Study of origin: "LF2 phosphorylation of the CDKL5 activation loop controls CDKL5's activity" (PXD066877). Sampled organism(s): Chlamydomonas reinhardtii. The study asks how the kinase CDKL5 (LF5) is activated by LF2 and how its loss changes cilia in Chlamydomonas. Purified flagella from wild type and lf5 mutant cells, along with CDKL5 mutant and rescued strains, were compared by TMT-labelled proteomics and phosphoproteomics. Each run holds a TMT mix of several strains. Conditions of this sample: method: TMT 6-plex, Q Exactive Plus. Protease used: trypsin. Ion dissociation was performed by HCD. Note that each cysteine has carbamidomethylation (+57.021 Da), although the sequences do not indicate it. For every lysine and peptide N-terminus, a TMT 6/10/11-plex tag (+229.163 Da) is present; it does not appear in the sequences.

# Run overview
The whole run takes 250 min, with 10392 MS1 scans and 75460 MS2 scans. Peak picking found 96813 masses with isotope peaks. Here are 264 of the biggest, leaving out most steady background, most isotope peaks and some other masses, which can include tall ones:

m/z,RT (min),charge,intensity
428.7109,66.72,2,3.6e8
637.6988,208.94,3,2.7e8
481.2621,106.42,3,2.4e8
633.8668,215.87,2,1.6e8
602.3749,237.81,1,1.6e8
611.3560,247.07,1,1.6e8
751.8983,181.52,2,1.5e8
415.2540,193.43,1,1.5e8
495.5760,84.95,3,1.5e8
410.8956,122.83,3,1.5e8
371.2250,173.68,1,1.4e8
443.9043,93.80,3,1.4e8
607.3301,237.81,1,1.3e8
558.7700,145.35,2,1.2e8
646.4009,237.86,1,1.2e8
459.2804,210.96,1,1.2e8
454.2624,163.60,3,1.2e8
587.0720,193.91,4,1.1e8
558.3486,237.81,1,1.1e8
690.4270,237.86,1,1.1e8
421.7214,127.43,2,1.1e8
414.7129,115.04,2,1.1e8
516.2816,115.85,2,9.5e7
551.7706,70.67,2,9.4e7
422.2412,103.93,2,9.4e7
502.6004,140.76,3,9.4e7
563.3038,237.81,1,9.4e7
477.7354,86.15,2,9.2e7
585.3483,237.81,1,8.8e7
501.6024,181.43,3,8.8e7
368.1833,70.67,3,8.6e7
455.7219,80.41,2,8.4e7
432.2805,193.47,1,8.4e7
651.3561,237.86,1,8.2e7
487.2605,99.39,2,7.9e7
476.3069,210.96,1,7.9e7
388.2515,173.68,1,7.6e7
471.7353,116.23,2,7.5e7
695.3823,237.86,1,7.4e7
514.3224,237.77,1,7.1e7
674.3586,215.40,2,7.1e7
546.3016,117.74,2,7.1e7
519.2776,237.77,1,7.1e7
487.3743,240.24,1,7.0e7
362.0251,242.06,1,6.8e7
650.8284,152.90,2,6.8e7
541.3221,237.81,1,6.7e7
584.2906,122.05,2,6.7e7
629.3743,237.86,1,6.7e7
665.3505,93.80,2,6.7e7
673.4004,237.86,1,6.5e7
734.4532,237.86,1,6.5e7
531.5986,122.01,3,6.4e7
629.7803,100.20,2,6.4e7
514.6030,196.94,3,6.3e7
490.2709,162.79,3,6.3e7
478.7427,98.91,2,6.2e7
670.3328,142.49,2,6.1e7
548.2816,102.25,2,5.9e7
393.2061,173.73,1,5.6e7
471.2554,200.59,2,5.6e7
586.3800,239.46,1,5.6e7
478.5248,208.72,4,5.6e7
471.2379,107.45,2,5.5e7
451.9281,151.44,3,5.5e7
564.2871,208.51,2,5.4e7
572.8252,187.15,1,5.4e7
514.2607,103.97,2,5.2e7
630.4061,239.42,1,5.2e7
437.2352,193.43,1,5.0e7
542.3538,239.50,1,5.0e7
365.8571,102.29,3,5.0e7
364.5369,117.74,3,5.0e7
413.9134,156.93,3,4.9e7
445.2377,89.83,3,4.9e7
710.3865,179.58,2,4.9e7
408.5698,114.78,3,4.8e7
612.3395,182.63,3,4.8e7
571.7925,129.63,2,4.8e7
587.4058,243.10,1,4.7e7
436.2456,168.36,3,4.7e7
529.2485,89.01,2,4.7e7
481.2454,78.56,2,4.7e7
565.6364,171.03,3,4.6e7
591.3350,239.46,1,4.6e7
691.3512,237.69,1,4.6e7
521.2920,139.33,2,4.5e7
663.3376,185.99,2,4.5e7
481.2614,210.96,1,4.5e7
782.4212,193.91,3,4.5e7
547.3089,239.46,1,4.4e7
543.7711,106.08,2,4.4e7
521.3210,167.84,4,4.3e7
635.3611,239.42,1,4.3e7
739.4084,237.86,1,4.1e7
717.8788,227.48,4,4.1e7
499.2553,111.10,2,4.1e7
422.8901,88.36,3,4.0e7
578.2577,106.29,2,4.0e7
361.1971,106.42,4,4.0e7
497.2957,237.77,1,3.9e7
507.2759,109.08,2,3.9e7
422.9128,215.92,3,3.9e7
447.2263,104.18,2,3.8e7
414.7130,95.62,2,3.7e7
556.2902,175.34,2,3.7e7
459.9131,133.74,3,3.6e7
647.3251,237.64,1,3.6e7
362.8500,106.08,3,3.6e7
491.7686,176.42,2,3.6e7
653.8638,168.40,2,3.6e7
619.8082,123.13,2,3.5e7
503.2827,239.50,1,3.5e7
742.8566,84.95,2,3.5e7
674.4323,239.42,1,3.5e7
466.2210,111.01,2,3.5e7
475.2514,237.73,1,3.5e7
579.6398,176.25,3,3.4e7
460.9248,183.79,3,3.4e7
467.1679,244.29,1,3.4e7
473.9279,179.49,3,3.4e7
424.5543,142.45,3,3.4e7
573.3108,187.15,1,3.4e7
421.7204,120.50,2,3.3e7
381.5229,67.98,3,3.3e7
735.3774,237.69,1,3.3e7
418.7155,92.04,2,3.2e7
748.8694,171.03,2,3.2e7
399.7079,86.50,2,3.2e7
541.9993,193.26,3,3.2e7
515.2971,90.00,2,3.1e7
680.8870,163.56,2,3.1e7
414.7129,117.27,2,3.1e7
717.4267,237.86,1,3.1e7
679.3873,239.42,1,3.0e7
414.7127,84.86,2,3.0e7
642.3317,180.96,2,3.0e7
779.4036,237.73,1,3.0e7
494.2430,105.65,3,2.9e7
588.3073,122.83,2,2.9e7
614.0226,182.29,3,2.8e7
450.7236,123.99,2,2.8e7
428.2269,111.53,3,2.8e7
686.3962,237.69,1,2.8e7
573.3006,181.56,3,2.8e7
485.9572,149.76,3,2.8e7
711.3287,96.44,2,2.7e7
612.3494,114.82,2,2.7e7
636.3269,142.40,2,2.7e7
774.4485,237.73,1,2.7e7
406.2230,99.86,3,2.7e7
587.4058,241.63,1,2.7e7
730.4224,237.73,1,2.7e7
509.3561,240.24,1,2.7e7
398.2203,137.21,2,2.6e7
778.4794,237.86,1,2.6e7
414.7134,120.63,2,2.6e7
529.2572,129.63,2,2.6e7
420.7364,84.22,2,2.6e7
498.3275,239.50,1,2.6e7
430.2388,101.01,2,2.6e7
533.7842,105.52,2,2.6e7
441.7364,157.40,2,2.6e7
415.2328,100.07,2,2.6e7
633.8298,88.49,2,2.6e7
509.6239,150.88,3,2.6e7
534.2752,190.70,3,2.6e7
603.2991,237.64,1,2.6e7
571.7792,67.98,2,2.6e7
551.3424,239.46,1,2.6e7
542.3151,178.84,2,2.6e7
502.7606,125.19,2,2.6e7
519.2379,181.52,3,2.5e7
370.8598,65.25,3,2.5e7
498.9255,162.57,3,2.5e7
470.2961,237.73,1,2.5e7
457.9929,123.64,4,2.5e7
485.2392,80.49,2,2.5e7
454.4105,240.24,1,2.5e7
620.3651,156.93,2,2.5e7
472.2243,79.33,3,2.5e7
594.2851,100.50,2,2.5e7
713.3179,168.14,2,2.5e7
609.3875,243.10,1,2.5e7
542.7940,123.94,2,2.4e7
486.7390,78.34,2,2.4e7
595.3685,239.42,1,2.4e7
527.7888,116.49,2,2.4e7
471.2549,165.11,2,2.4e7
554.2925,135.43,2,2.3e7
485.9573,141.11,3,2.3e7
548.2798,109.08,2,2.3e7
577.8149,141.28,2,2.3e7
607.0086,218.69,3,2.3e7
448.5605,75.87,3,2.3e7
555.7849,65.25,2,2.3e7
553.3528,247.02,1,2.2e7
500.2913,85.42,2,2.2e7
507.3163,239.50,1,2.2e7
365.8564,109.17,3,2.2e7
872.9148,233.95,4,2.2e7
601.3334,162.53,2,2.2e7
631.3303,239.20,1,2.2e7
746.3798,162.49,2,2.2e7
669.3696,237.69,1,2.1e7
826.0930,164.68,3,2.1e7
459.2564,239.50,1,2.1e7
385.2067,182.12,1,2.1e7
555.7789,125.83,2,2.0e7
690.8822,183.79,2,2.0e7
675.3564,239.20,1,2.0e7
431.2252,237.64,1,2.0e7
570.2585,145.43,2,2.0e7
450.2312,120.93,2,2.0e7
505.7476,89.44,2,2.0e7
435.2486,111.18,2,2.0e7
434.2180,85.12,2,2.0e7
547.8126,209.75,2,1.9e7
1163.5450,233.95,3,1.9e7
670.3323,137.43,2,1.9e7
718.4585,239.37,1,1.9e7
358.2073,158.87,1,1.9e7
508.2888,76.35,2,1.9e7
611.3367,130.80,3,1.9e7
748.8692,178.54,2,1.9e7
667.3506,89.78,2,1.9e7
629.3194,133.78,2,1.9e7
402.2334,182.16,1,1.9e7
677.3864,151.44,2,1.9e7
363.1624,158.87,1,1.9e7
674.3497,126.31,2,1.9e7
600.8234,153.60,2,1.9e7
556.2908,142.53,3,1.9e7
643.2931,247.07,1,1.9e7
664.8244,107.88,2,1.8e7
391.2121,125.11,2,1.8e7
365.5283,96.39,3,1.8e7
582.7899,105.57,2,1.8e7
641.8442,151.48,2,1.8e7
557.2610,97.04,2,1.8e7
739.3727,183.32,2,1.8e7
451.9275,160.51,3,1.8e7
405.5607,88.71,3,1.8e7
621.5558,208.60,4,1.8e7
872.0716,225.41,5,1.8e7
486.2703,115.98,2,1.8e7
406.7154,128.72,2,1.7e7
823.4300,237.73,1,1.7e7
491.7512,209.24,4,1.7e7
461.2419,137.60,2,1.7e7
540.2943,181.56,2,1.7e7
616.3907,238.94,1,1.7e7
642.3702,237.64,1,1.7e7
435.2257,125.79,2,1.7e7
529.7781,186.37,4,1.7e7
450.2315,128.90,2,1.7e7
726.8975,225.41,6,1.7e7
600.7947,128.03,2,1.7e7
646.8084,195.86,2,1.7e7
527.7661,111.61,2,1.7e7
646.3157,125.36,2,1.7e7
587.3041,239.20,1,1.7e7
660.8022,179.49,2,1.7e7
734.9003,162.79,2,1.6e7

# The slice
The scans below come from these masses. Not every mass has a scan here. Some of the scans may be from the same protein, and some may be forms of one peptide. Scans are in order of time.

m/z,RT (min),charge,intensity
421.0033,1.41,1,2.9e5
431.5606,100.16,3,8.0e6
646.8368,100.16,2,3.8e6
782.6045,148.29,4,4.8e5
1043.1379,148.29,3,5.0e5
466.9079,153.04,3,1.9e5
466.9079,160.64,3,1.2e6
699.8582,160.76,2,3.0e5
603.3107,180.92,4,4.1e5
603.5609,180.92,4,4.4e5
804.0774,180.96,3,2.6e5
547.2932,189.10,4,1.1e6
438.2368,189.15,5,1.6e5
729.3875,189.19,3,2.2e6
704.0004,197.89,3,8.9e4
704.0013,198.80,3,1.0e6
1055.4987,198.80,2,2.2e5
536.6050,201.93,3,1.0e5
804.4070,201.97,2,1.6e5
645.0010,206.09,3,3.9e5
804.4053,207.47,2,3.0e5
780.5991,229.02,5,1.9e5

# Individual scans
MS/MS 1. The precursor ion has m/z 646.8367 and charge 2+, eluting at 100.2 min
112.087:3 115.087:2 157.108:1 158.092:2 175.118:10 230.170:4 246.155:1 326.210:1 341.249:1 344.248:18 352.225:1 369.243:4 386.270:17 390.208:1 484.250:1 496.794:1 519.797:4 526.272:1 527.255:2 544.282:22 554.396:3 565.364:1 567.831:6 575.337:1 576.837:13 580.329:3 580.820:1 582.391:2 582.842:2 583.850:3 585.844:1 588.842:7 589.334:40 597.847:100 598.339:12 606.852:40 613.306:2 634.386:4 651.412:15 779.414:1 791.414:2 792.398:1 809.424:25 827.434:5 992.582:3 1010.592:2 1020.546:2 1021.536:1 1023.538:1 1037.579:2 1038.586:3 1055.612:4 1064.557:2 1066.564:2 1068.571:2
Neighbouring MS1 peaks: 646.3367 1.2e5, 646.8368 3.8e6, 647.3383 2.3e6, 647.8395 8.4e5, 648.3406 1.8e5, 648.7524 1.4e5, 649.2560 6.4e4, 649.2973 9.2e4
Peaks accounted for: 112.087: Imm-R-17, 157.108: y(1)-18, 158.092: y(1)-17, 175.118: y(1), 230.170: cleaved tag, 246.155: y(2), 386.270: b(1), 390.208: y(4), 526.272: y(6)-18, 527.255: y(6)-17, 544.282: y(6), 554.396: a(3), 565.364: b(3)-17, 582.391: b(3), 597.847: p-98(2+), 613.306: y(7)-98, 651.412: b(4)-98, 809.424: y(9)-98
ID: RPVS[Phospho]PGGSAR (0.99)

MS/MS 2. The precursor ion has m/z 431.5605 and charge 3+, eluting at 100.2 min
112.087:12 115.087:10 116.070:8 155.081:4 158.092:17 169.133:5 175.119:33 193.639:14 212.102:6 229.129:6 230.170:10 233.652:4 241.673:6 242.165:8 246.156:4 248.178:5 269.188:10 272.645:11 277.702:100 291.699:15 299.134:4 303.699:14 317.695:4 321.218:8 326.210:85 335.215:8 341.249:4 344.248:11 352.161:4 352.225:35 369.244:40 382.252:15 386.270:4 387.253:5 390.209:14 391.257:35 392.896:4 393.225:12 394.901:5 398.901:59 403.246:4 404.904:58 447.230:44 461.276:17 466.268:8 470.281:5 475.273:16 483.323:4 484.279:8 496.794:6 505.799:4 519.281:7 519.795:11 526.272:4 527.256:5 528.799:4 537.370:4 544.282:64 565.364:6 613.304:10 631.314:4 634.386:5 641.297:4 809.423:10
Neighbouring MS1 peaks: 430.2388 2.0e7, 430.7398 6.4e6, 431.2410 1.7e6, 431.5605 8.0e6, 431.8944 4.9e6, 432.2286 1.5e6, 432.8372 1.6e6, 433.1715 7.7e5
Same neutral mass as scan 1, in a different charge state and at about the same time. Recurring here: that scan's b(1), y(1), y(2), y(4) and y(6).
Peaks accounted for: 112.087: Imm-R-17, 155.081: internal PG, 158.092: y(1)-17, 175.119: y(1), 193.639: b(1)(2+), 212.102: internal PGG, 229.129: y(2)-17, 230.170: cleaved tag, 233.652: b(2)-17(2+), 242.165: b(2)(2+), 246.156: y(2), 272.645: y(6)(2+), 291.699: b(3)(2+), 299.134: internal PGGS, 326.210: b(4)-98(2+), 386.270: b(1), 390.209: y(4), 398.901: p-98(3+), 403.246: b(6)-98(2+), 447.230: y(5), 475.273: b(8)-98(2+), 483.323: b(2), 526.272: y(6)-18, 527.256: y(6)-17, 544.282: y(6), 565.364: b(3)-17, 613.304: y(7)-98, 809.423: y(9)-98
ID: RPVS[Phospho]PGGSAR (0.99)

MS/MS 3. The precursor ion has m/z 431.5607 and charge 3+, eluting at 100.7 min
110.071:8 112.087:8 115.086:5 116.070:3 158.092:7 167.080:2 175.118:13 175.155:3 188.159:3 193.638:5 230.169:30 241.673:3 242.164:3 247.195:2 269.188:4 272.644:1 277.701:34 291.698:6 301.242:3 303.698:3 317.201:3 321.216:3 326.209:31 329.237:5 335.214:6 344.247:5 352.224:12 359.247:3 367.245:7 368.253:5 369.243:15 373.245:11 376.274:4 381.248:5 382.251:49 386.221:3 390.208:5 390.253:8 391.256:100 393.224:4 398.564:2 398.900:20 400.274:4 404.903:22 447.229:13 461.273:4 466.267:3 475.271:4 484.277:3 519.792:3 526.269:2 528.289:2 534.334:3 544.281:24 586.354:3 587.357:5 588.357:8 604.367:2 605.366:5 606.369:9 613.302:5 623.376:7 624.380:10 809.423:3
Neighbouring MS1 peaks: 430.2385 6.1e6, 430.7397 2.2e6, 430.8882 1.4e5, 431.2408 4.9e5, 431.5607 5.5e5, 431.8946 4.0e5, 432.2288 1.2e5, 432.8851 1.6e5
Same precursor as scan 2. The peaks in common include that scan's b(1)(2+), b(2)(2+), b(3)(2+), y(1), y(4), y(5), y(6) and y(6)(2+).
Peaks accounted for: 112.087: Imm-R-17, 158.092: y(1)-17, 175.118: y(1), 193.638: b(1)(2+), 230.169: cleaved tag, 242.164: b(2)(2+), 272.644: y(6)(2+), 291.698: b(3)(2+), 326.209: b(4)-98(2+), 390.208: y(4), 398.900: p-98(3+), 447.229: y(5), 475.271: b(8)-98(2+), 526.269: y(6)-18, 544.281: y(6), 613.302: y(7)-98, 809.423: y(9)-98
ID: RPVS[Phospho]PGGSAR (0.99)

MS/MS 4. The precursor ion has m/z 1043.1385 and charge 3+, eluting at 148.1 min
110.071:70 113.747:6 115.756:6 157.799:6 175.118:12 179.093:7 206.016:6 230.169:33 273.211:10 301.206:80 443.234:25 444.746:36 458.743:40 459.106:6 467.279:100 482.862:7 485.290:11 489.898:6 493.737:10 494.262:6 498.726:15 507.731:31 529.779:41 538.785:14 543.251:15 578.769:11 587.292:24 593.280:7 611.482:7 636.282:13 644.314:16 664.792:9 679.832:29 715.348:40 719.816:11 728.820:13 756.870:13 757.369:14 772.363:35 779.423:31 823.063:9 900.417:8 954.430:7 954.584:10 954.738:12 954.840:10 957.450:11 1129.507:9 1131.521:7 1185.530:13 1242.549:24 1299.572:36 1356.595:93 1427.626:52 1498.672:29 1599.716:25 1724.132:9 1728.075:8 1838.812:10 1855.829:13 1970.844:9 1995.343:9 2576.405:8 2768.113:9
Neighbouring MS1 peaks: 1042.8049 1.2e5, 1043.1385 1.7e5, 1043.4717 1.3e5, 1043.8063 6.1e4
Peaks accounted for: 110.071: Imm-H, 175.118: y(1), 230.169: cleaved tag, 273.211: a(1), 301.206: b(1), 443.234: y(4), 458.743: b(8)-98(2+), 467.279: b(3)-18, 485.290: b(3), 494.262: b(9)-98(2+), 498.726: b(8)-18(2+), 507.731: b(8)(2+), 529.779: b(10)-98(2+), 543.251: b(9)(2+), 578.769: b(10)(2+), 587.292: b(11)-98(2+), 636.282: b(11)(2+), 644.314: b(13)-98(2+), 664.792: b(12)(2+), 679.832: b(14)-98(2+), 715.348: y(8), 719.816: b(14)-18(2+), 728.820: b(14)(2+), 772.363: y(9), 779.423: b(7)-98, 900.417: y(10), 957.450: y(11), 1185.530: y(15), 1242.549: y(16), 1299.572: y(17), 1356.595: y(18), 1427.626: y(19), 1498.672: y(20), 1599.716: y(21), 1838.812: y(25)-17, 1855.829: y(25), 1970.844: y(26)
ID: APSPAGS[Phospho]HAAN[Deamidated]GGAATAAGGGGGGGGQGSGGAGPNR via the M+1 peak (0.90)

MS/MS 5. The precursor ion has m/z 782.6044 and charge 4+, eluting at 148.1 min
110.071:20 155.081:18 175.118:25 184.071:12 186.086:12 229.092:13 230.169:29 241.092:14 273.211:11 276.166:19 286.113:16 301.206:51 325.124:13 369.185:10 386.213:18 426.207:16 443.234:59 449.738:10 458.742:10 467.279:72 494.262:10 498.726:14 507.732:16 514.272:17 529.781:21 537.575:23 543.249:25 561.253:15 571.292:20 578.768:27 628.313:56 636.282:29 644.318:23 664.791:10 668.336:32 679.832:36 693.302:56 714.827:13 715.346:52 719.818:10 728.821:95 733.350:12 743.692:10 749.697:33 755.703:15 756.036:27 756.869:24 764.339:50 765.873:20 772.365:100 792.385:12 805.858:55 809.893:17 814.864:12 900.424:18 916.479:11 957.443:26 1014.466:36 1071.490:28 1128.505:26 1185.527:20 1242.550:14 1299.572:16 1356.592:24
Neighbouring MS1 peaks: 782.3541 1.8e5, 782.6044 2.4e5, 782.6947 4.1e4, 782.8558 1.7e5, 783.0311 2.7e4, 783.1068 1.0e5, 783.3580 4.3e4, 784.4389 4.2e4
Peaks accounted for: 110.071: Imm-H, 155.081: internal GP, 175.118: y(1), 186.086: internal GQ, 229.092: internal GGGG, 230.169: cleaved tag, 273.211: a(1), 301.206: b(1), 369.185: y(3)-17, 386.213: y(3), 426.207: y(4)-17, 443.234: y(4), 458.742: b(8)-98(2+), 467.279: b(3)-98, 494.262: b(9)-98(2+), 498.726: b(8)-18(2+), 507.732: b(8)(2+), 514.272: y(5), 529.781: b(10)-98(2+), 543.249: b(9)(2+), 571.292: y(6), 578.768: b(10)(2+), 628.313: y(7), 636.282: b(11)(2+), 644.318: b(13)-98(2+), 664.791: b(12)(2+), 679.832: b(14)-98(2+), 693.302: b(13)(2+), 715.346: y(8), 719.818: b(14)-18(2+), 728.821: b(14)(2+), 733.350: b(5), 764.339: b(15)(2+), 765.873: b(16)-98(2+), 772.365: y(9), 805.858: b(16)-18(2+), 814.864: b(16)(2+), 900.424: y(10), 916.479: b(8)-98, 957.443: y(11), 1071.490: y(13), 1128.505: y(14), 1185.527: y(15), 1242.550: y(16), 1299.572: y(17), 1356.592: y(18)
ID: APS[Phospho]PAGSHAAN[Deamidated]GGAATAAGGGGGGGGQGSGGAGPNR via the M+1 peak (0.90)

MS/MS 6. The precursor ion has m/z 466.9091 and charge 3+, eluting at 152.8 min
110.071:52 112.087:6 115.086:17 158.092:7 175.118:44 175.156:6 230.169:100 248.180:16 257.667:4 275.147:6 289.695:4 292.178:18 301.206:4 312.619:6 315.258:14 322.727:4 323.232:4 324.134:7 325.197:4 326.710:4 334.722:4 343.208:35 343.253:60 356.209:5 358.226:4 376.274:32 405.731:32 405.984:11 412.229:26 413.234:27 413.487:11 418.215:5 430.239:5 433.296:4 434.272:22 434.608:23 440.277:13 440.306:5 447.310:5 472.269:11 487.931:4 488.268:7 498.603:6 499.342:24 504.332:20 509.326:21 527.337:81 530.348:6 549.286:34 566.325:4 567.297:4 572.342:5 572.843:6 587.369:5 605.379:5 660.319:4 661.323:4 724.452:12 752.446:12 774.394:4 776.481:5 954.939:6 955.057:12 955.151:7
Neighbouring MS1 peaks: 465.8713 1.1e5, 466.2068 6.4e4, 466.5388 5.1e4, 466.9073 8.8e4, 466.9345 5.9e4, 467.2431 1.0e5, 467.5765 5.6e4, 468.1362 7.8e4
Peaks accounted for: 110.071: Imm-H, 112.087: Imm-R-17, 158.092: y(1)-17, 175.118: y(1), 230.169: cleaved tag, 275.147: y(5)-98(2+), 315.258: a(1), 324.134: y(5)(2+), 325.197: y(3)-18, 343.208: y(3), 343.253: b(1), 412.229: y(4)-98, 440.306: b(2), 499.342: a(3), 509.326: b(3)-18, 527.337: b(3), 549.286: y(5)-98, 724.452: a(5), 752.446: b(5), 774.394: y(7)-98
ID: LPSPQHS[Phospho]PAR (0.99)

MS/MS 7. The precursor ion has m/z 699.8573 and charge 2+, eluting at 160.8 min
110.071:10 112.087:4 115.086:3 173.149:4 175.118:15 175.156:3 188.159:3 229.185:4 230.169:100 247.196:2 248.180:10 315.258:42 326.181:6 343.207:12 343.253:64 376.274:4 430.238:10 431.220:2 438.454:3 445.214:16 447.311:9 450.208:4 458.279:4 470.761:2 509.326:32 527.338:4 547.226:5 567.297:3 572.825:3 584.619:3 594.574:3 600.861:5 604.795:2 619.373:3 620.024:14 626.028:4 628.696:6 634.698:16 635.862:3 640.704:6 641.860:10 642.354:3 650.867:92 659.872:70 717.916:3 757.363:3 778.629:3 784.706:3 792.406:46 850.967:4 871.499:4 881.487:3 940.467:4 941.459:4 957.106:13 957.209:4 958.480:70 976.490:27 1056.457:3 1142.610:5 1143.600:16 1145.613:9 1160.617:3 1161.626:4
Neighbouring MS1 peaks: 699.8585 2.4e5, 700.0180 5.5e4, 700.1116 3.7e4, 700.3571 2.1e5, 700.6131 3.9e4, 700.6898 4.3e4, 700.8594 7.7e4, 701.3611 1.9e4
The same neutral mass as scan 6, in a different charge state, but 8 min later. A modification may sit on another residue here, which would move the fragments between the two sites. Shared peaks include that scan's b(1), y(1) and y(3).
Peaks accounted for: 110.071: Imm-H, 112.087: Imm-R-17, 175.118: y(1), 230.169: cleaved tag, 315.258: a(1), 326.181: y(3)-17, 343.207: y(3), 343.253: b(1), 430.238: y(4), 431.220: y(8)-98(2+), 450.208: internal PQHS, 509.326: b(3)-98, 567.297: y(5), 650.867: p-98(2+), 792.406: y(7), 871.499: b(6)-98, 958.480: y(9)-98, 1056.457: y(9)
ID: LPS[Phospho]PQHSPAR (0.99)

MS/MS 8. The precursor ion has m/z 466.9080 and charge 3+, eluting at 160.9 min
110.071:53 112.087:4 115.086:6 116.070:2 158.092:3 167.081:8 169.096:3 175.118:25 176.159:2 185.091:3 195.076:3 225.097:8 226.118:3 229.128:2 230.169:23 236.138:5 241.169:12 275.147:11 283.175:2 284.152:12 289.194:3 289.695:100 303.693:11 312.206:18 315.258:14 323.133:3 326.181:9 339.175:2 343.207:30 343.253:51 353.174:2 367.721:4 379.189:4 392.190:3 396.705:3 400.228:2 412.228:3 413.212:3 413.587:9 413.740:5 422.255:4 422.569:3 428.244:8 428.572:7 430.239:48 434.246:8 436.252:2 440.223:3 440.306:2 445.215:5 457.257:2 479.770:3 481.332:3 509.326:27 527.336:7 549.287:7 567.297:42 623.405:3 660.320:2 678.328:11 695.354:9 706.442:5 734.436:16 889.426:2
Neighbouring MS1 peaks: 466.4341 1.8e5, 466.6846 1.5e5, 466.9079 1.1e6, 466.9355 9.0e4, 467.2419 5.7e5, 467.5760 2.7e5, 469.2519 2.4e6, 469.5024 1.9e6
Same neutral mass as scan 7, at another charge and at about the same time. Shared peaks include that scan's b(1), y(1), y(3), y(4) and y(5).
Peaks accounted for: 110.071: Imm-H, 112.087: Imm-R-17, 158.092: y(1)-17, 167.081: internal SP-18, 169.096: internal PA, 175.118: y(1), 185.091: internal SP, 225.097: internal HS, 226.118: internal PQ, 229.128: y(2)-17, 230.169: cleaved tag, 275.147: y(5)-18(2+), 284.152: y(5)(2+), 315.258: a(1), 326.181: y(3)-17, 339.175: y(6)-18(2+), 343.207: y(3), 343.253: b(1), 396.705: y(7)(2+), 412.228: y(4)-18, 413.212: y(4)-17, 430.239: y(4), 434.246: p-98(3+), 436.252: b(6)-98(2+), 440.306: b(2), 479.770: b(7)-98(2+), 509.326: b(3)-98, 549.287: y(5)-18, 567.297: y(5), 678.328: y(6)-17, 695.354: y(6), 734.436: b(5)-98
ID: LPS[Phospho]PQHSPAR (0.99)

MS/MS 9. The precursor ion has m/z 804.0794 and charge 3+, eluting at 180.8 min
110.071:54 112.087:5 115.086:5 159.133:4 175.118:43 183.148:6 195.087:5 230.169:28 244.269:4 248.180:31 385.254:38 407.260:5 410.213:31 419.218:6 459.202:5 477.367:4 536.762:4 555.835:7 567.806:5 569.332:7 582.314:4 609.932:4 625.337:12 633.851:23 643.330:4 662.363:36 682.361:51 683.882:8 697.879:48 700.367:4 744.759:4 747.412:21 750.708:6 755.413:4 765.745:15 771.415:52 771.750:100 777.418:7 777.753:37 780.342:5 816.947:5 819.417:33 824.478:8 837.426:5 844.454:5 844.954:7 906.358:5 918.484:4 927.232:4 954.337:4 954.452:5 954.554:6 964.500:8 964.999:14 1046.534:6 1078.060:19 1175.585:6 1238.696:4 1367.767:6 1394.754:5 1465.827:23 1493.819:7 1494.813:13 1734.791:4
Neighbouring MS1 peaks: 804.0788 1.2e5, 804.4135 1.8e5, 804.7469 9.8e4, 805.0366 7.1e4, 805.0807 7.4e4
Peaks accounted for: 110.071: Imm-H, 112.087: Imm-R-17, 175.118: y(1), 195.087: internal HG, 230.169: cleaved tag, 385.254: y(3), 410.213: y(9)-98(2+), 459.202: y(9)(2+), 569.332: b(10)(2+), 625.337: y(7)-98, 633.851: b(11)(2+), 662.363: b(12)(2+), 682.361: y(8)-98, 697.879: b(13)(2+), 747.412: b(14)(2+), 771.415: p-98(3+), 771.750: p-98(3+) isotope, 780.342: y(8), 819.417: y(9)-98, 824.478: b(6)-17, 844.454: b(16)(2+), 844.954: b(16)(2+) isotope, 918.484: y(10)-98, 964.500: b(20)-98(2+), 964.999: b(20)-98(2+) isotope, 1175.585: y(13)-98, 1394.754: b(13), 1465.827: a(14), 1493.819: b(14)
ID: SSRPLAPAGAEGAVHGGGGS[Phospho]PLR (0.90)

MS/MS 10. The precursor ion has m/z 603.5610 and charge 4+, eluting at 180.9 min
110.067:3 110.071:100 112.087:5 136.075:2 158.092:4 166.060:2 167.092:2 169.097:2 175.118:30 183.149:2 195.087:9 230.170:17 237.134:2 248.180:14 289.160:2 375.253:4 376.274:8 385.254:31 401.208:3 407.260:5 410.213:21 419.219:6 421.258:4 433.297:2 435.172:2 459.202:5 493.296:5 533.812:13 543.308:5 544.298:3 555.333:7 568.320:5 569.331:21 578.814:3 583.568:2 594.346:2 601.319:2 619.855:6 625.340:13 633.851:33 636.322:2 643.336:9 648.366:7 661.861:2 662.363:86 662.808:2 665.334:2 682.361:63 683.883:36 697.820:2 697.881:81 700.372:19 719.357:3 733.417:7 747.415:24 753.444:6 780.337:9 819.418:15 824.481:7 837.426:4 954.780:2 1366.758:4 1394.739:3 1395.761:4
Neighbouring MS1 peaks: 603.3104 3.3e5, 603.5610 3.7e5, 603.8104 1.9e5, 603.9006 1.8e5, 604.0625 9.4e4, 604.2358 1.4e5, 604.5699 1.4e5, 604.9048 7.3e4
Peaks accounted for: 110.071: Imm-H, 112.087: Imm-R-17, 158.092: y(1)-17, 167.092: internal HG-28, 169.097: internal AP, 175.118: y(1), 195.087: internal HG, 230.170: cleaved tag, 237.134: internal VH, 385.254: y(3), 410.213: y(9)-98(2+), 421.258: b(6)(2+), 459.202: y(9)(2+), 533.812: b(9)(2+), 543.308: b(3)-17, 544.298: b(15)(3+), 568.320: y(6)-98, 569.331: b(10)(2+), 578.814: p-98(4+), 601.319: b(18)(3+), 625.340: y(7)-98, 633.851: b(11)(2+), 662.363: b(12)(2+), 682.361: y(8)-98, 697.881: b(13)(2+), 747.415: b(14)(2+), 753.444: b(5)-17, 780.337: y(8), 819.418: y(9)-98, 824.481: b(6)-17
ID: SSRPLAPAGAEGAVHGGGGS[Phospho]PLR via the M+1 peak (0.99)

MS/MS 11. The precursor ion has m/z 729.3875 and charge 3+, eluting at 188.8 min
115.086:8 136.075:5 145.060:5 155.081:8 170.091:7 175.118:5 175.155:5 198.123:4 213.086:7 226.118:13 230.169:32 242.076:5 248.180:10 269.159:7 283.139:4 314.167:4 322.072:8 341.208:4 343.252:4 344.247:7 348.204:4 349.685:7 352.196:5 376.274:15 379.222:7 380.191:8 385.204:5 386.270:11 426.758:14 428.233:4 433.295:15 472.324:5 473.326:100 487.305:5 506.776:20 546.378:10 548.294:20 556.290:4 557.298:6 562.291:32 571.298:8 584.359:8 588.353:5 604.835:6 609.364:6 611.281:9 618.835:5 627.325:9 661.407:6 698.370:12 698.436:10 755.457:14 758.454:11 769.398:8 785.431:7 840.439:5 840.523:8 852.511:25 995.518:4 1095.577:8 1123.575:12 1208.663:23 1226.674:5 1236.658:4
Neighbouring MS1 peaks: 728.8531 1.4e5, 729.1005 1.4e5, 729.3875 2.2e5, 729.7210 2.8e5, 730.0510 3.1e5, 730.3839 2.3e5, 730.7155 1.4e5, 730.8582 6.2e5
Peaks accounted for: 145.060: internal GS, 155.081: internal PG, 198.123: internal PQ-28, 226.118: internal PQ, 230.169: cleaved tag, 283.139: internal GPQ, 341.208: y(4)-17(2+), 376.274: y(1), 380.191: internal PGPQ, 386.270: b(1), 426.758: y(6)(2+), 473.326: y(2), 562.291: b(11)-98(2+), 584.359: y(3)-17, 609.364: b(4)-18, 611.281: b(11)(2+), 618.835: b(12)-98(2+), 698.436: y(4), 755.457: y(5), 852.511: y(6), 995.518: b(10)-98, 1123.575: b(11)-98, 1236.658: b(12)-98
ID: RPGSGGGAS[Phospho]GQLPGPQPK (0.70); or RPGS[Phospho]GGGASGQLPGPQPK (0.20)
These differ only in where the modification sits.

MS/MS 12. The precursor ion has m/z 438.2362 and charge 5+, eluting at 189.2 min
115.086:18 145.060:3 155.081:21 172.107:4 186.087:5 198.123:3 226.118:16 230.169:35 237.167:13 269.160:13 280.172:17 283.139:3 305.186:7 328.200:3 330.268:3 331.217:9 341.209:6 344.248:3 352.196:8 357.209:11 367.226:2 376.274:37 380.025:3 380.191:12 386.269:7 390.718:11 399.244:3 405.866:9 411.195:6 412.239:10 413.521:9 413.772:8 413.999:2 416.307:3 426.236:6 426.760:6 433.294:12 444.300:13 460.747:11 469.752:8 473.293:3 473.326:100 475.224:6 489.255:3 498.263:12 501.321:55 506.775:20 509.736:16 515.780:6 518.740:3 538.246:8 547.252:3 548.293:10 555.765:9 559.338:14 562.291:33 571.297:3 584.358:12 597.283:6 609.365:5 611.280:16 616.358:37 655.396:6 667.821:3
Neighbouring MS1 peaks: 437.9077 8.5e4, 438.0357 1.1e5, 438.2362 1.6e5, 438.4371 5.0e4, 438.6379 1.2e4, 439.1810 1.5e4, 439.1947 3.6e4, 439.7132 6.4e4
Peaks accounted for: 145.060: internal SG, 155.081: internal PG, 186.087: internal GQ, 198.123: internal PQ-28, 226.118: internal PQ, 230.169: cleaved tag, 237.167: y(2)(2+), 283.139: internal GPQ, 305.186: b(4)-98(2+), 341.209: y(4)-17(2+), 376.274: y(1), 380.191: internal PGPQ, 386.269: b(1), 390.718: b(7)-98(2+), 411.195: b(6)(2+), 426.236: b(8)-98(2+), 426.760: y(6)(2+), 469.752: b(9)-98(2+), 473.326: y(2), 475.224: b(8)(2+), 498.263: b(10)-98(2+), 509.736: b(9)-18(2+), 518.740: b(9)(2+), 538.246: b(10)-18(2+), 547.252: b(10)(2+), 562.291: b(11)-98(2+), 584.358: y(3)-17, 609.365: b(4)-98, 611.280: b(11)(2+), 667.821: b(12)(2+)
ID: RPGS[Phospho]GGGASGQLPGPQPK via the M+1 peak (0.99)

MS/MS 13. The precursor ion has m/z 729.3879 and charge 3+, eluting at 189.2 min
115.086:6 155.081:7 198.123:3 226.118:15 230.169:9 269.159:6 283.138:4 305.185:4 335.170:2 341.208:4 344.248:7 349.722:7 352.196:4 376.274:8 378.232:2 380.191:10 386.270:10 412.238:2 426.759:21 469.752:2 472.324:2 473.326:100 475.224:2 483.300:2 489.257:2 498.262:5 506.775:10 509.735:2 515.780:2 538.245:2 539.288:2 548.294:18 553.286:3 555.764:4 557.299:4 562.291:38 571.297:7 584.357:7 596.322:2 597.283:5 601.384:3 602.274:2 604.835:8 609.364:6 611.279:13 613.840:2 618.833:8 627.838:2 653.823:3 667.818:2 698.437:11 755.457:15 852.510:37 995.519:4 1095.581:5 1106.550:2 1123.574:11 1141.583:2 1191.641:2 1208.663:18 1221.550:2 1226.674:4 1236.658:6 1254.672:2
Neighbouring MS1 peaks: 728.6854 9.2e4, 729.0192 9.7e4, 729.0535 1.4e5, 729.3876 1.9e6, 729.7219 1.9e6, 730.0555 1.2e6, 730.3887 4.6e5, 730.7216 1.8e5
Peaks accounted for: 155.081: internal PG, 198.123: internal PQ-28, 226.118: internal PQ, 230.169: cleaved tag, 283.138: internal GPQ, 305.185: b(4)-98(2+), 341.208: y(4)-17(2+), 349.722: y(4)(2+), 376.274: y(1), 378.232: y(5)(2+), 380.191: internal PGPQ, 386.270: b(1), 426.759: y(6)(2+), 469.752: b(9)-98(2+), 473.326: y(2), 475.224: b(8)(2+), 483.300: y(7)(2+), 498.262: b(10)-98(2+), 509.735: b(9)-18(2+), 538.245: b(10)-18(2+), 562.291: b(11)-98(2+), 584.357: y(3)-17, 601.384: y(3), 602.274: b(11)-18(2+), 609.364: b(4)-98, 611.279: b(11)(2+), 618.833: b(12)-98(2+), 667.818: b(12)(2+), 698.437: y(4), 755.457: y(5), 852.510: y(6), 995.519: b(10)-98, 1123.574: b(11)-98, 1221.550: b(11), 1236.658: b(12)-98
ID: RPGS[Phospho]GGGASGQLPGPQPK (0.90); or RPGSGGGAS[Phospho]GQLPGPQPK (0.05)
These differ only in where the modification sits.

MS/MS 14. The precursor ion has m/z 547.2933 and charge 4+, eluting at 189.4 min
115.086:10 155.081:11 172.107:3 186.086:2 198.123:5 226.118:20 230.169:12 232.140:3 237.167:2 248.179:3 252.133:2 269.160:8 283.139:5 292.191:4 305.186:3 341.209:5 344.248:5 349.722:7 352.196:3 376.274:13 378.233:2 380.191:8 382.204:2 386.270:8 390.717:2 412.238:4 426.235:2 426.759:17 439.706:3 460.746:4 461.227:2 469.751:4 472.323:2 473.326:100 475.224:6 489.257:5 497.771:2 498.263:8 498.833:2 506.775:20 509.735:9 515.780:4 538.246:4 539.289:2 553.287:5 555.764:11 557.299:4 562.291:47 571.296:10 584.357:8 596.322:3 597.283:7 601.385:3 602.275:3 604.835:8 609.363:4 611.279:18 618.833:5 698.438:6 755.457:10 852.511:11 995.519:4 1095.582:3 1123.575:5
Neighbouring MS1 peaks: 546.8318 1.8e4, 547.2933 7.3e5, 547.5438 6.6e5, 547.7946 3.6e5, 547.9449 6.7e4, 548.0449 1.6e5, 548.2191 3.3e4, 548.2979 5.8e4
Same neutral mass as scan 13, in a different charge state and at about the same time. Recurring here: that scan's y(2), y(3), y(4), y(4)(2+), y(5), y(5)(2+), y(6) and y(6)(2+).
Peaks accounted for: 155.081: internal PG, 186.086: internal GQ, 198.123: internal PQ-28, 226.118: internal PQ, 230.169: cleaved tag, 237.167: y(2)(2+), 252.133: internal PGP, 283.139: internal GPQ, 305.186: b(4)-98(2+), 341.209: y(4)-17(2+), 349.722: y(4)(2+), 376.274: y(1), 378.233: y(5)(2+), 380.191: internal PGPQ, 386.270: b(1), 390.717: b(7)-98(2+), 426.235: b(8)-98(2+), 426.759: y(6)(2+), 439.706: b(7)(2+), 469.751: b(9)-98(2+), 473.326: y(2), 475.224: b(8)(2+), 498.263: b(10)-98(2+), 509.735: b(9)-18(2+), 538.246: b(10)-18(2+), 562.291: b(11)-98(2+), 584.357: y(3)-17, 601.385: y(3), 602.275: b(11)-18(2+), 609.363: b(4)-98, 611.279: b(11)(2+), 618.833: b(12)-98(2+), 698.438: y(4), 755.457: y(5), 852.511: y(6), 995.519: b(10)-98, 1123.575: b(11)-98
ID: RPGS[Phospho]GGGASGQLPGPQPK (0.99)

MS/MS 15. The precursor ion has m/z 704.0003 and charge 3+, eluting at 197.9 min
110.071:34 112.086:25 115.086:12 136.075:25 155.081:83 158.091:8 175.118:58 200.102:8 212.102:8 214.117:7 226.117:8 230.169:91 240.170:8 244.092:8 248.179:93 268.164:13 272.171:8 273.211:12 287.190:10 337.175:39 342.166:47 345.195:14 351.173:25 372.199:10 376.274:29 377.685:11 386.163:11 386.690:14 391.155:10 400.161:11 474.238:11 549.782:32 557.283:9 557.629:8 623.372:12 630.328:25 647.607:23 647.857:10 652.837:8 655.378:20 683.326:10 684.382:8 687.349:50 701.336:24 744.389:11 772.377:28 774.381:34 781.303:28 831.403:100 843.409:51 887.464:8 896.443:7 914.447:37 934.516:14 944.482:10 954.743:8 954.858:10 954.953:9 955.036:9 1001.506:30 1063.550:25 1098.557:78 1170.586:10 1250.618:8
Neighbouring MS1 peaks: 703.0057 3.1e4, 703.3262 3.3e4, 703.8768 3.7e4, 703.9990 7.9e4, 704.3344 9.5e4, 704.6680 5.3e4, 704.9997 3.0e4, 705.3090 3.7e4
Peaks accounted for: 112.086: Imm-R-17, 155.081: internal PG, 158.091: y(1)-17, 175.118: y(1), 214.117: internal AAA, 226.117: internal APG, 230.169: cleaved tag, 268.164: internal PGL, 287.190: b(1), 549.782: y(14)(2+), 557.283: b(5)-98, 630.328: y(8), 687.349: y(9), 701.336: b(7)-98, 772.377: b(8)-98, 774.381: y(10), 781.303: b(7)-18, 831.403: y(11), 843.409: b(9)-98, 914.447: b(10)-98, 944.482: y(12), 1001.506: y(13), 1098.557: y(14)
ID: GGSGS[Phospho]GSAAAPGLGSGGGGGGGLR (0.55); or GGS[Phospho]GSGSAAAPGLGSGGGGGGGLR (0.40)
These differ only in where the modification sits.

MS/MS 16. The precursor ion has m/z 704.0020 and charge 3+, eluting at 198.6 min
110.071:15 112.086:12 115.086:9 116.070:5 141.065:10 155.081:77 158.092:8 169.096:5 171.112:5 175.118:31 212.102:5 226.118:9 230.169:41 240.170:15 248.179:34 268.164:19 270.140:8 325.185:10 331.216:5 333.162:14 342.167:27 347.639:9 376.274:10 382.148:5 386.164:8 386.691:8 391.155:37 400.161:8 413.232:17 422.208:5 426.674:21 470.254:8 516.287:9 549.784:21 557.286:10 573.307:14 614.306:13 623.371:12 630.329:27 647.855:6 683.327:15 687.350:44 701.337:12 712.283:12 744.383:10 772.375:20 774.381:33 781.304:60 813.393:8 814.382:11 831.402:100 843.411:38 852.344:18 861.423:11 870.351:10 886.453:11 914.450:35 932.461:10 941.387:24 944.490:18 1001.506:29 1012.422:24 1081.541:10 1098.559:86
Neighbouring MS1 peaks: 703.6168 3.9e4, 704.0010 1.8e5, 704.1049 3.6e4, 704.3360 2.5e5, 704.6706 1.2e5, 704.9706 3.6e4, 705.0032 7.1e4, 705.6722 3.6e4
Peaks accounted for: 112.086: Imm-R-17, 155.081: internal PG, 158.092: y(1)-17, 169.096: internal AP, 171.112: internal GL, 175.118: y(1), 226.118: internal APG, 230.169: cleaved tag, 268.164: internal PGL, 325.185: internal PGLG, 413.232: b(3)-98, 470.254: b(4)-98, 516.287: y(6), 549.784: y(14)(2+), 557.286: b(5)-98, 573.307: y(7), 614.306: b(6)-98, 630.329: y(8), 687.350: y(9), 701.337: b(7)-98, 712.283: b(6), 772.375: b(8)-98, 774.381: y(10), 781.304: b(7)-18, 813.393: y(11)-18, 814.382: y(11)-17, 831.402: y(11), 843.411: b(9)-98, 852.344: b(8)-18, 870.351: b(8), 914.450: b(10)-98, 941.387: b(9), 944.490: y(12), 1001.506: y(13), 1012.422: b(10), 1081.541: y(14)-17, 1098.559: y(14)
ID: GGS[Phospho]GSGSAAAPGLGSGGGGGGGLR (0.90); or GGSGS[Phospho]GSAAAPGLGSGGGGGGGLR (0.10)
These differ only in where the modification sits.

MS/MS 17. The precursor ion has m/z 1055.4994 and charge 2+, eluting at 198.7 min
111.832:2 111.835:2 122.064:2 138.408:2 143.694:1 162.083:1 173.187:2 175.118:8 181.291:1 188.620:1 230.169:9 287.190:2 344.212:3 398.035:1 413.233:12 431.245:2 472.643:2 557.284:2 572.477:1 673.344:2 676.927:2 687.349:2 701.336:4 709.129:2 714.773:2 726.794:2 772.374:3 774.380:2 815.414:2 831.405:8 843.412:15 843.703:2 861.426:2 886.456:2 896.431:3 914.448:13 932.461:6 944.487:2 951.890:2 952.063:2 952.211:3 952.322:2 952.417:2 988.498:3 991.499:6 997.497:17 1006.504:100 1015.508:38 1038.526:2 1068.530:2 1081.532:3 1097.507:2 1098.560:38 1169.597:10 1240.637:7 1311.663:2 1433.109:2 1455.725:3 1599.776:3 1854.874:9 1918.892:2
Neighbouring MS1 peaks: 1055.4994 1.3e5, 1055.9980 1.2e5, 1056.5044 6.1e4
Same neutral mass as scan 16, in a different charge state and at about the same time. Shared peaks include that scan's y(1), y(9), y(10), y(11), y(12) and y(14).
Peaks accounted for: 175.118: y(1), 230.169: cleaved tag, 287.190: b(1), 344.212: b(2), 413.233: b(3)-98, 557.284: b(5)-98, 687.349: y(9), 701.336: b(7)-98, 772.374: b(8)-98, 774.380: y(10), 831.405: y(11), 843.412: b(9)-98, 914.448: b(10)-98, 944.487: y(12), 1006.504: p-98(2+), 1068.530: b(12)-98, 1081.532: y(14)-17, 1098.560: y(14), 1169.597: y(15), 1240.637: y(16), 1311.663: y(17), 1455.725: y(19), 1599.776: y(21)
ID: GGS[Phospho]GSGSAAAPGLGSGGGGGGGLR (0.90); or GGSGS[Phospho]GSAAAPGLGSGGGGGGGLR (0.10)
These differ only in where the modification sits.

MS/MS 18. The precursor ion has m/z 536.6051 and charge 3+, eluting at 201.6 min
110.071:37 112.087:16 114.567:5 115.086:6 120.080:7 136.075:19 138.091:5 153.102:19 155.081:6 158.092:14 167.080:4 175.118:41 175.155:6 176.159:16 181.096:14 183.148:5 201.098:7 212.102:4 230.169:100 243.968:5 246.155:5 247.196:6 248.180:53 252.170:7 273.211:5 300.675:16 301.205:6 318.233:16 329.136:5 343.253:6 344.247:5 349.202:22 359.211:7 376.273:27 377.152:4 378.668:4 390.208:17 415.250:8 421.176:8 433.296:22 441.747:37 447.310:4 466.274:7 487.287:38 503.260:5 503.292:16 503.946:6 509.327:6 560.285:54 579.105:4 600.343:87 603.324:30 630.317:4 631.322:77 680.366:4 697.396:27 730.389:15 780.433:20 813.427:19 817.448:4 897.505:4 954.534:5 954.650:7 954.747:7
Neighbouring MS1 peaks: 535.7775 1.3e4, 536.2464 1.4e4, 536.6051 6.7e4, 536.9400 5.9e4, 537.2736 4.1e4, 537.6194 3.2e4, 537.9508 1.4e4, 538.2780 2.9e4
Peaks accounted for: 112.087: Imm-R-17, 158.092: y(1)-17, 175.118: y(1), 230.169: cleaved tag, 246.155: y(2), 300.675: y(6)(2+), 349.202: y(7)(2+), 359.211: b(1), 390.208: y(4), 503.260: b(3), 503.292: y(5), 503.946: p-98(3+), 560.285: b(4), 600.343: y(6), 603.324: a(5), 631.322: b(5), 680.366: y(7)-17, 697.396: y(7), 730.389: b(6), 780.433: y(8)-98, 813.427: b(7)-98
ID: EGSGAVT[Phospho]PPLGSAR (0.99)

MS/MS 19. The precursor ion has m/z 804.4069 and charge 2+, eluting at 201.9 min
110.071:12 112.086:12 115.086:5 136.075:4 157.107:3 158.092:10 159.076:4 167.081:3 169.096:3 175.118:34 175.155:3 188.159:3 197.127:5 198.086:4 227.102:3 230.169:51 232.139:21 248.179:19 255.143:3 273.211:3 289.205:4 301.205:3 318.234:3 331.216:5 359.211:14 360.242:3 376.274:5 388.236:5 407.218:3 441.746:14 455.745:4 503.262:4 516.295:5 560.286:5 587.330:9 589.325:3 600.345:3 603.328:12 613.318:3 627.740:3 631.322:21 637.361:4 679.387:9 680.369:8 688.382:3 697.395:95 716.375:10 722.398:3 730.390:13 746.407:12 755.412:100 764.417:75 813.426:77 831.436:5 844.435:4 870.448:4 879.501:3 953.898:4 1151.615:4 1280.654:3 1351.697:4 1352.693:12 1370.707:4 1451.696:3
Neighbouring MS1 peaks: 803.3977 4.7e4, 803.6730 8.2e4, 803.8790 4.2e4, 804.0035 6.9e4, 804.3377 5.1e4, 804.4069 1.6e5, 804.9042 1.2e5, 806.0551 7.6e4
The same neutral mass as scan 18, in a different charge state and at about the same time. Recurring here: scan 18's b(1), b(3), b(4), b(5), b(6), y(1), y(6) and y(7).
Peaks accounted for: 112.086: Imm-R-17, 157.107: y(1)-18, 158.092: y(1)-17, 159.076: internal SA, 175.118: y(1), 230.169: cleaved tag, 331.216: a(1), 359.211: b(1), 388.236: a(2), 503.262: b(3), 560.286: b(4), 600.345: y(6), 603.328: a(5), 631.322: b(5), 679.387: y(7)-18, 680.369: y(7)-17, 697.395: y(7), 730.390: b(6), 755.412: p-98(2+), 813.426: b(7)-98, 879.501: y(9)-98, 1151.615: y(13)-98
ID: EGSGAVT[Phospho]PPLGSAR (0.99)

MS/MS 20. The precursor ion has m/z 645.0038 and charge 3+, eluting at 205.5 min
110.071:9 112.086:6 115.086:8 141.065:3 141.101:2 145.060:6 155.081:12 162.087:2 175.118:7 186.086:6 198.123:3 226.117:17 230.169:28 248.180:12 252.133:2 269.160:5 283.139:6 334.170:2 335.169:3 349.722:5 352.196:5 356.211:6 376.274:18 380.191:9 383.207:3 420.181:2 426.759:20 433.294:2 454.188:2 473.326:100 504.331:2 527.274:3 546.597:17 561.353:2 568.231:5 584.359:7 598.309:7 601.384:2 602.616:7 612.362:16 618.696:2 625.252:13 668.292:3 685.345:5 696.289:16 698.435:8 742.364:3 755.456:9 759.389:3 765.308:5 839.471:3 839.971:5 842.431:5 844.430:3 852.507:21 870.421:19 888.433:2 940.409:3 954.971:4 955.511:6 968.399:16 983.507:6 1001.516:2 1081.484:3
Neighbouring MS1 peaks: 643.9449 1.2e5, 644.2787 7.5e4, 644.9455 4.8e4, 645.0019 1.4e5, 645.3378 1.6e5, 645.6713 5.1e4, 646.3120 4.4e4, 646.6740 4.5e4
Compared with scan 13, the neutral mass is about 253.15 Da lighter. The peaks in common include scan 13's y(1), y(2), y(3), y(4), y(4)(2+), y(5), y(6) and y(6)(2+). Moved by the same mass: that scan's b(11) to 968.399 (b(9) here).
Peaks accounted for: 145.060: internal SG, 155.081: internal PG, 186.086: internal GQ, 198.123: internal PQ-28, 226.117: internal PQ, 230.169: cleaved tag, 252.133: internal PGP, 283.139: internal GPQ, 349.722: y(4)(2+), 356.211: b(2)-98, 376.274: y(1), 380.191: internal PGPQ, 426.759: y(6)(2+), 454.188: b(2), 473.326: y(2), 527.274: b(5)-98, 568.231: b(4), 584.359: y(3)-17, 598.309: b(6)-98, 601.384: y(3), 625.252: b(5), 668.292: a(6), 685.345: b(7)-98, 696.289: b(6), 698.435: y(4), 742.364: b(8)-98, 755.456: y(5), 765.308: b(7)-18, 852.507: y(6), 870.421: b(9)-98, 940.409: a(9), 968.399: b(9), 983.507: b(10)-98, 1081.484: b(10)
ID: GS[Phospho]GGGASGQLPGPQPK (0.99)

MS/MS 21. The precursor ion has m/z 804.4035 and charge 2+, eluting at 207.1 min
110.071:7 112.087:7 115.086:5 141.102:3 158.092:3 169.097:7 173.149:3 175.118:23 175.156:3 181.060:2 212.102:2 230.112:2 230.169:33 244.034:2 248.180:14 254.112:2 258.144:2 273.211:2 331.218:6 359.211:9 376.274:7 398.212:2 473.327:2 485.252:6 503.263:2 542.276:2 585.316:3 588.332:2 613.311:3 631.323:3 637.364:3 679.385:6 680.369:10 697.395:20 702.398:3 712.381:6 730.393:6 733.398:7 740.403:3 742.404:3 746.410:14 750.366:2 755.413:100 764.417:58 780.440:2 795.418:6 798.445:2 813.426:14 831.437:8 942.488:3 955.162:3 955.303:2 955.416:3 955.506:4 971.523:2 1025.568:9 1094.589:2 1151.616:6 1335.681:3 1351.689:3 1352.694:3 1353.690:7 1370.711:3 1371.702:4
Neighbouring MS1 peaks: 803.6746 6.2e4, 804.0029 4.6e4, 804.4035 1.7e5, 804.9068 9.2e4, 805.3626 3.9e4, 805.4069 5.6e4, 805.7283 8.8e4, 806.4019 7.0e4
Same neutral mass as scan 18, in a different charge state, but 6 min later. Recurring here: scan 18's b(1), b(3), b(5), b(6), y(1) and y(7).
Peaks accounted for: 112.087: Imm-R-17, 158.092: y(1)-17, 175.118: y(1), 230.169: cleaved tag, 258.144: internal LGS, 331.218: a(1), 359.211: b(1), 485.252: b(3)-18, 503.263: b(3), 542.276: b(4)-18, 613.311: b(5)-18, 631.323: b(5), 679.385: y(7)-18, 680.369: y(7)-17, 697.395: y(7), 702.398: a(6), 712.381: b(6)-18, 730.393: b(6), 755.413: p-98(2+), 780.440: y(8)-98, 813.426: b(7)-98, 1094.589: y(12)-98, 1151.616: y(13)-98
ID: EGSGAVT[Phospho]PPLGSAR (0.85); or EGS[Phospho]GAVTPPLGSAR (0.15)
These differ only in where the modification sits.

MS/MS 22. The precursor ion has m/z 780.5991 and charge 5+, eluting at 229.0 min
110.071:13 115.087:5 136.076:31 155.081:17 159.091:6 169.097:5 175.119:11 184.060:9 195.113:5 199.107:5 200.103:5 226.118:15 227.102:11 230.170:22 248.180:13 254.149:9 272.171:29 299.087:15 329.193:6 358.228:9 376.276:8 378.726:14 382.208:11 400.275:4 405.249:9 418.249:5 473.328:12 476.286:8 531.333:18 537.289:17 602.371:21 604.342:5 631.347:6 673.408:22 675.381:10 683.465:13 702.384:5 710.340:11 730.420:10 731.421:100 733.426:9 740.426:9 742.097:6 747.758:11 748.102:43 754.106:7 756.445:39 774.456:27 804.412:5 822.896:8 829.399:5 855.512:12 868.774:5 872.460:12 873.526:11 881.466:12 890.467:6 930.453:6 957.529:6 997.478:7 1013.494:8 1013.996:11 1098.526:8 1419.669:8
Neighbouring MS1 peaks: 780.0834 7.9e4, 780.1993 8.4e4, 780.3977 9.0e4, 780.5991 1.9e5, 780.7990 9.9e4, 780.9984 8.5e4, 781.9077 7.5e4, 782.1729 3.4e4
Peaks accounted for: 110.071: Imm-H, 175.119: y(1), 200.103: internal AGA, 226.118: internal APG, 230.170: cleaved tag, 254.149: internal PGV, 272.171: y(2), 382.208: internal PGVQ, 405.249: internal PPPI, 418.249: b(2), 476.286: internal PPPIA, 531.333: b(3), 602.371: b(4), 604.342: internal PPPIAQ, 631.347: internal PEPPPI, 673.408: b(5), 710.340: y(17)-98(2+), 756.445: b(6)-18, 774.456: b(6), 822.896: y(19)-98(2+), 855.512: b(7)-18, 873.526: b(7), 997.478: y(13)-98, 1013.494: y(23)-98(2+), 1013.996: y(23)-98(2+) isotope, 1098.526: y(14)-98, 1419.669: y(17)-98
ID: STIAATVPEPPPIAQAPGVQPQPSHTGSGGGAGAAAS[Phospho]PR via the M+2 peak (0.70); or STIAATVPEPPPIAQAPGVQPQPSHTGS[Phospho]GGGAGAAASPR via the M+2 peak (0.20)
These differ only in where the modification sits.

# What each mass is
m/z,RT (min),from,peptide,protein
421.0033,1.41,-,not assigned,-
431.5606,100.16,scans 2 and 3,RPVS[Phospho]PGGSAR,AAA+ ATPase domain-containing protein (A0A2K3DQQ4)
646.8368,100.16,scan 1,RPVS[Phospho]PGGSAR,AAA+ ATPase domain-containing protein (A0A2K3DQQ4)
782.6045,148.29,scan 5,APS[Phospho]PAGSHAAN[Deamidated]GGAATAAGGGGGGGGQGSGGAGPNR via the M+1 peak,AAA+ ATPase domain-containing protein (A0A2K3DQQ4)
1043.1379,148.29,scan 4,APSPAGS[Phospho]HAAN[Deamidated]GGAATAAGGGGGGGGQGSGGAGPNR via the M+1 peak,AAA+ ATPase domain-containing protein (A0A2K3DQQ4)
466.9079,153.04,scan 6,LPSPQHS[Phospho]PAR,AAA+ ATPase domain-containing protein (A0A2K3DQQ4)
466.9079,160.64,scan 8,LPS[Phospho]PQHSPAR,AAA+ ATPase domain-containing protein (A0A2K3DQQ4)
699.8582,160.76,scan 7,LPS[Phospho]PQHSPAR,AAA+ ATPase domain-containing protein (A0A2K3DQQ4)
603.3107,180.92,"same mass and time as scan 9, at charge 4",SSRPLAPAGAEGAVHGGGGS[Phospho]PLR,AAA+ ATPase domain-containing protein (A0A2K3DQQ4)
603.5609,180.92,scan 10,SSRPLAPAGAEGAVHGGGGS[Phospho]PLR via the M+1 peak,AAA+ ATPase domain-containing protein (A0A2K3DQQ4)
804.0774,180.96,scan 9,SSRPLAPAGAEGAVHGGGGS[Phospho]PLR,AAA+ ATPase domain-containing protein (A0A2K3DQQ4)
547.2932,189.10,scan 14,RPGS[Phospho]GGGASGQLPGPQPK,AAA+ ATPase domain-containing protein (A0A2K3DQQ4)
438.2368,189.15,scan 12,RPGS[Phospho]GGGASGQLPGPQPK via the M+1 peak,AAA+ ATPase domain-containing protein (A0A2K3DQQ4)
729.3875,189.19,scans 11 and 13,RPGS[Phospho]GGGASGQLPGPQPK (site uncertain),AAA+ ATPase domain-containing protein (A0A2K3DQQ4)
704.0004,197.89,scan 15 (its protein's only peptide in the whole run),GGSGS[Phospho]GSAAAPGLGSGGGGGGGLR (site uncertain),Nephrocystin 3-like N-terminal domain-containing protein (A0A2K3DUD7) (rests on one peptide)
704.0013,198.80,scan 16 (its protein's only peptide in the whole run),GGS[Phospho]GSGSAAAPGLGSGGGGGGGLR (site uncertain),Nephrocystin 3-like N-terminal domain-containing protein (A0A2K3DUD7) (rests on one peptide)
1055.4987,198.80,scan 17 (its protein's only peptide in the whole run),GGS[Phospho]GSGSAAAPGLGSGGGGGGGLR (site uncertain),Nephrocystin 3-like N-terminal domain-containing protein (A0A2K3DUD7) (rests on one peptide)
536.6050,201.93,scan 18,EGSGAVT[Phospho]PPLGSAR,AAA+ ATPase domain-containing protein (A0A2K3DQQ4)
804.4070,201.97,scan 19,EGSGAVT[Phospho]PPLGSAR,AAA+ ATPase domain-containing protein (A0A2K3DQQ4)
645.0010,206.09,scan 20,GS[Phospho]GGGASGQLPGPQPK,AAA+ ATPase domain-containing protein (A0A2K3DQQ4)
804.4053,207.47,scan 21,EGSGAVT[Phospho]PPLGSAR (site uncertain),AAA+ ATPase domain-containing protein (A0A2K3DQQ4)
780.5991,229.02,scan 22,STIAATVPEPPPIAQAPGVQPQPSHTGSGGGAGAAAS[Phospho]PR via the M+2 peak (site uncertain),AAA+ ATPase domain-containing protein (A0A2K3DQQ4)

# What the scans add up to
- Scans 1, 2, 3, 4, 5, 6, 7, 8, 9, 10, 11, 12, 13, 14, 18, 19, 20, 21 and 22: 8 peptides of AAA+ ATPase domain-containing protein (CHLRE_06g297850v5, A0A2K3DQQ4). These scans cover residues 110-171, 370-379, 433-468, 1121-1138, 2074-2083 and 5082-5095 of its 6150 residues.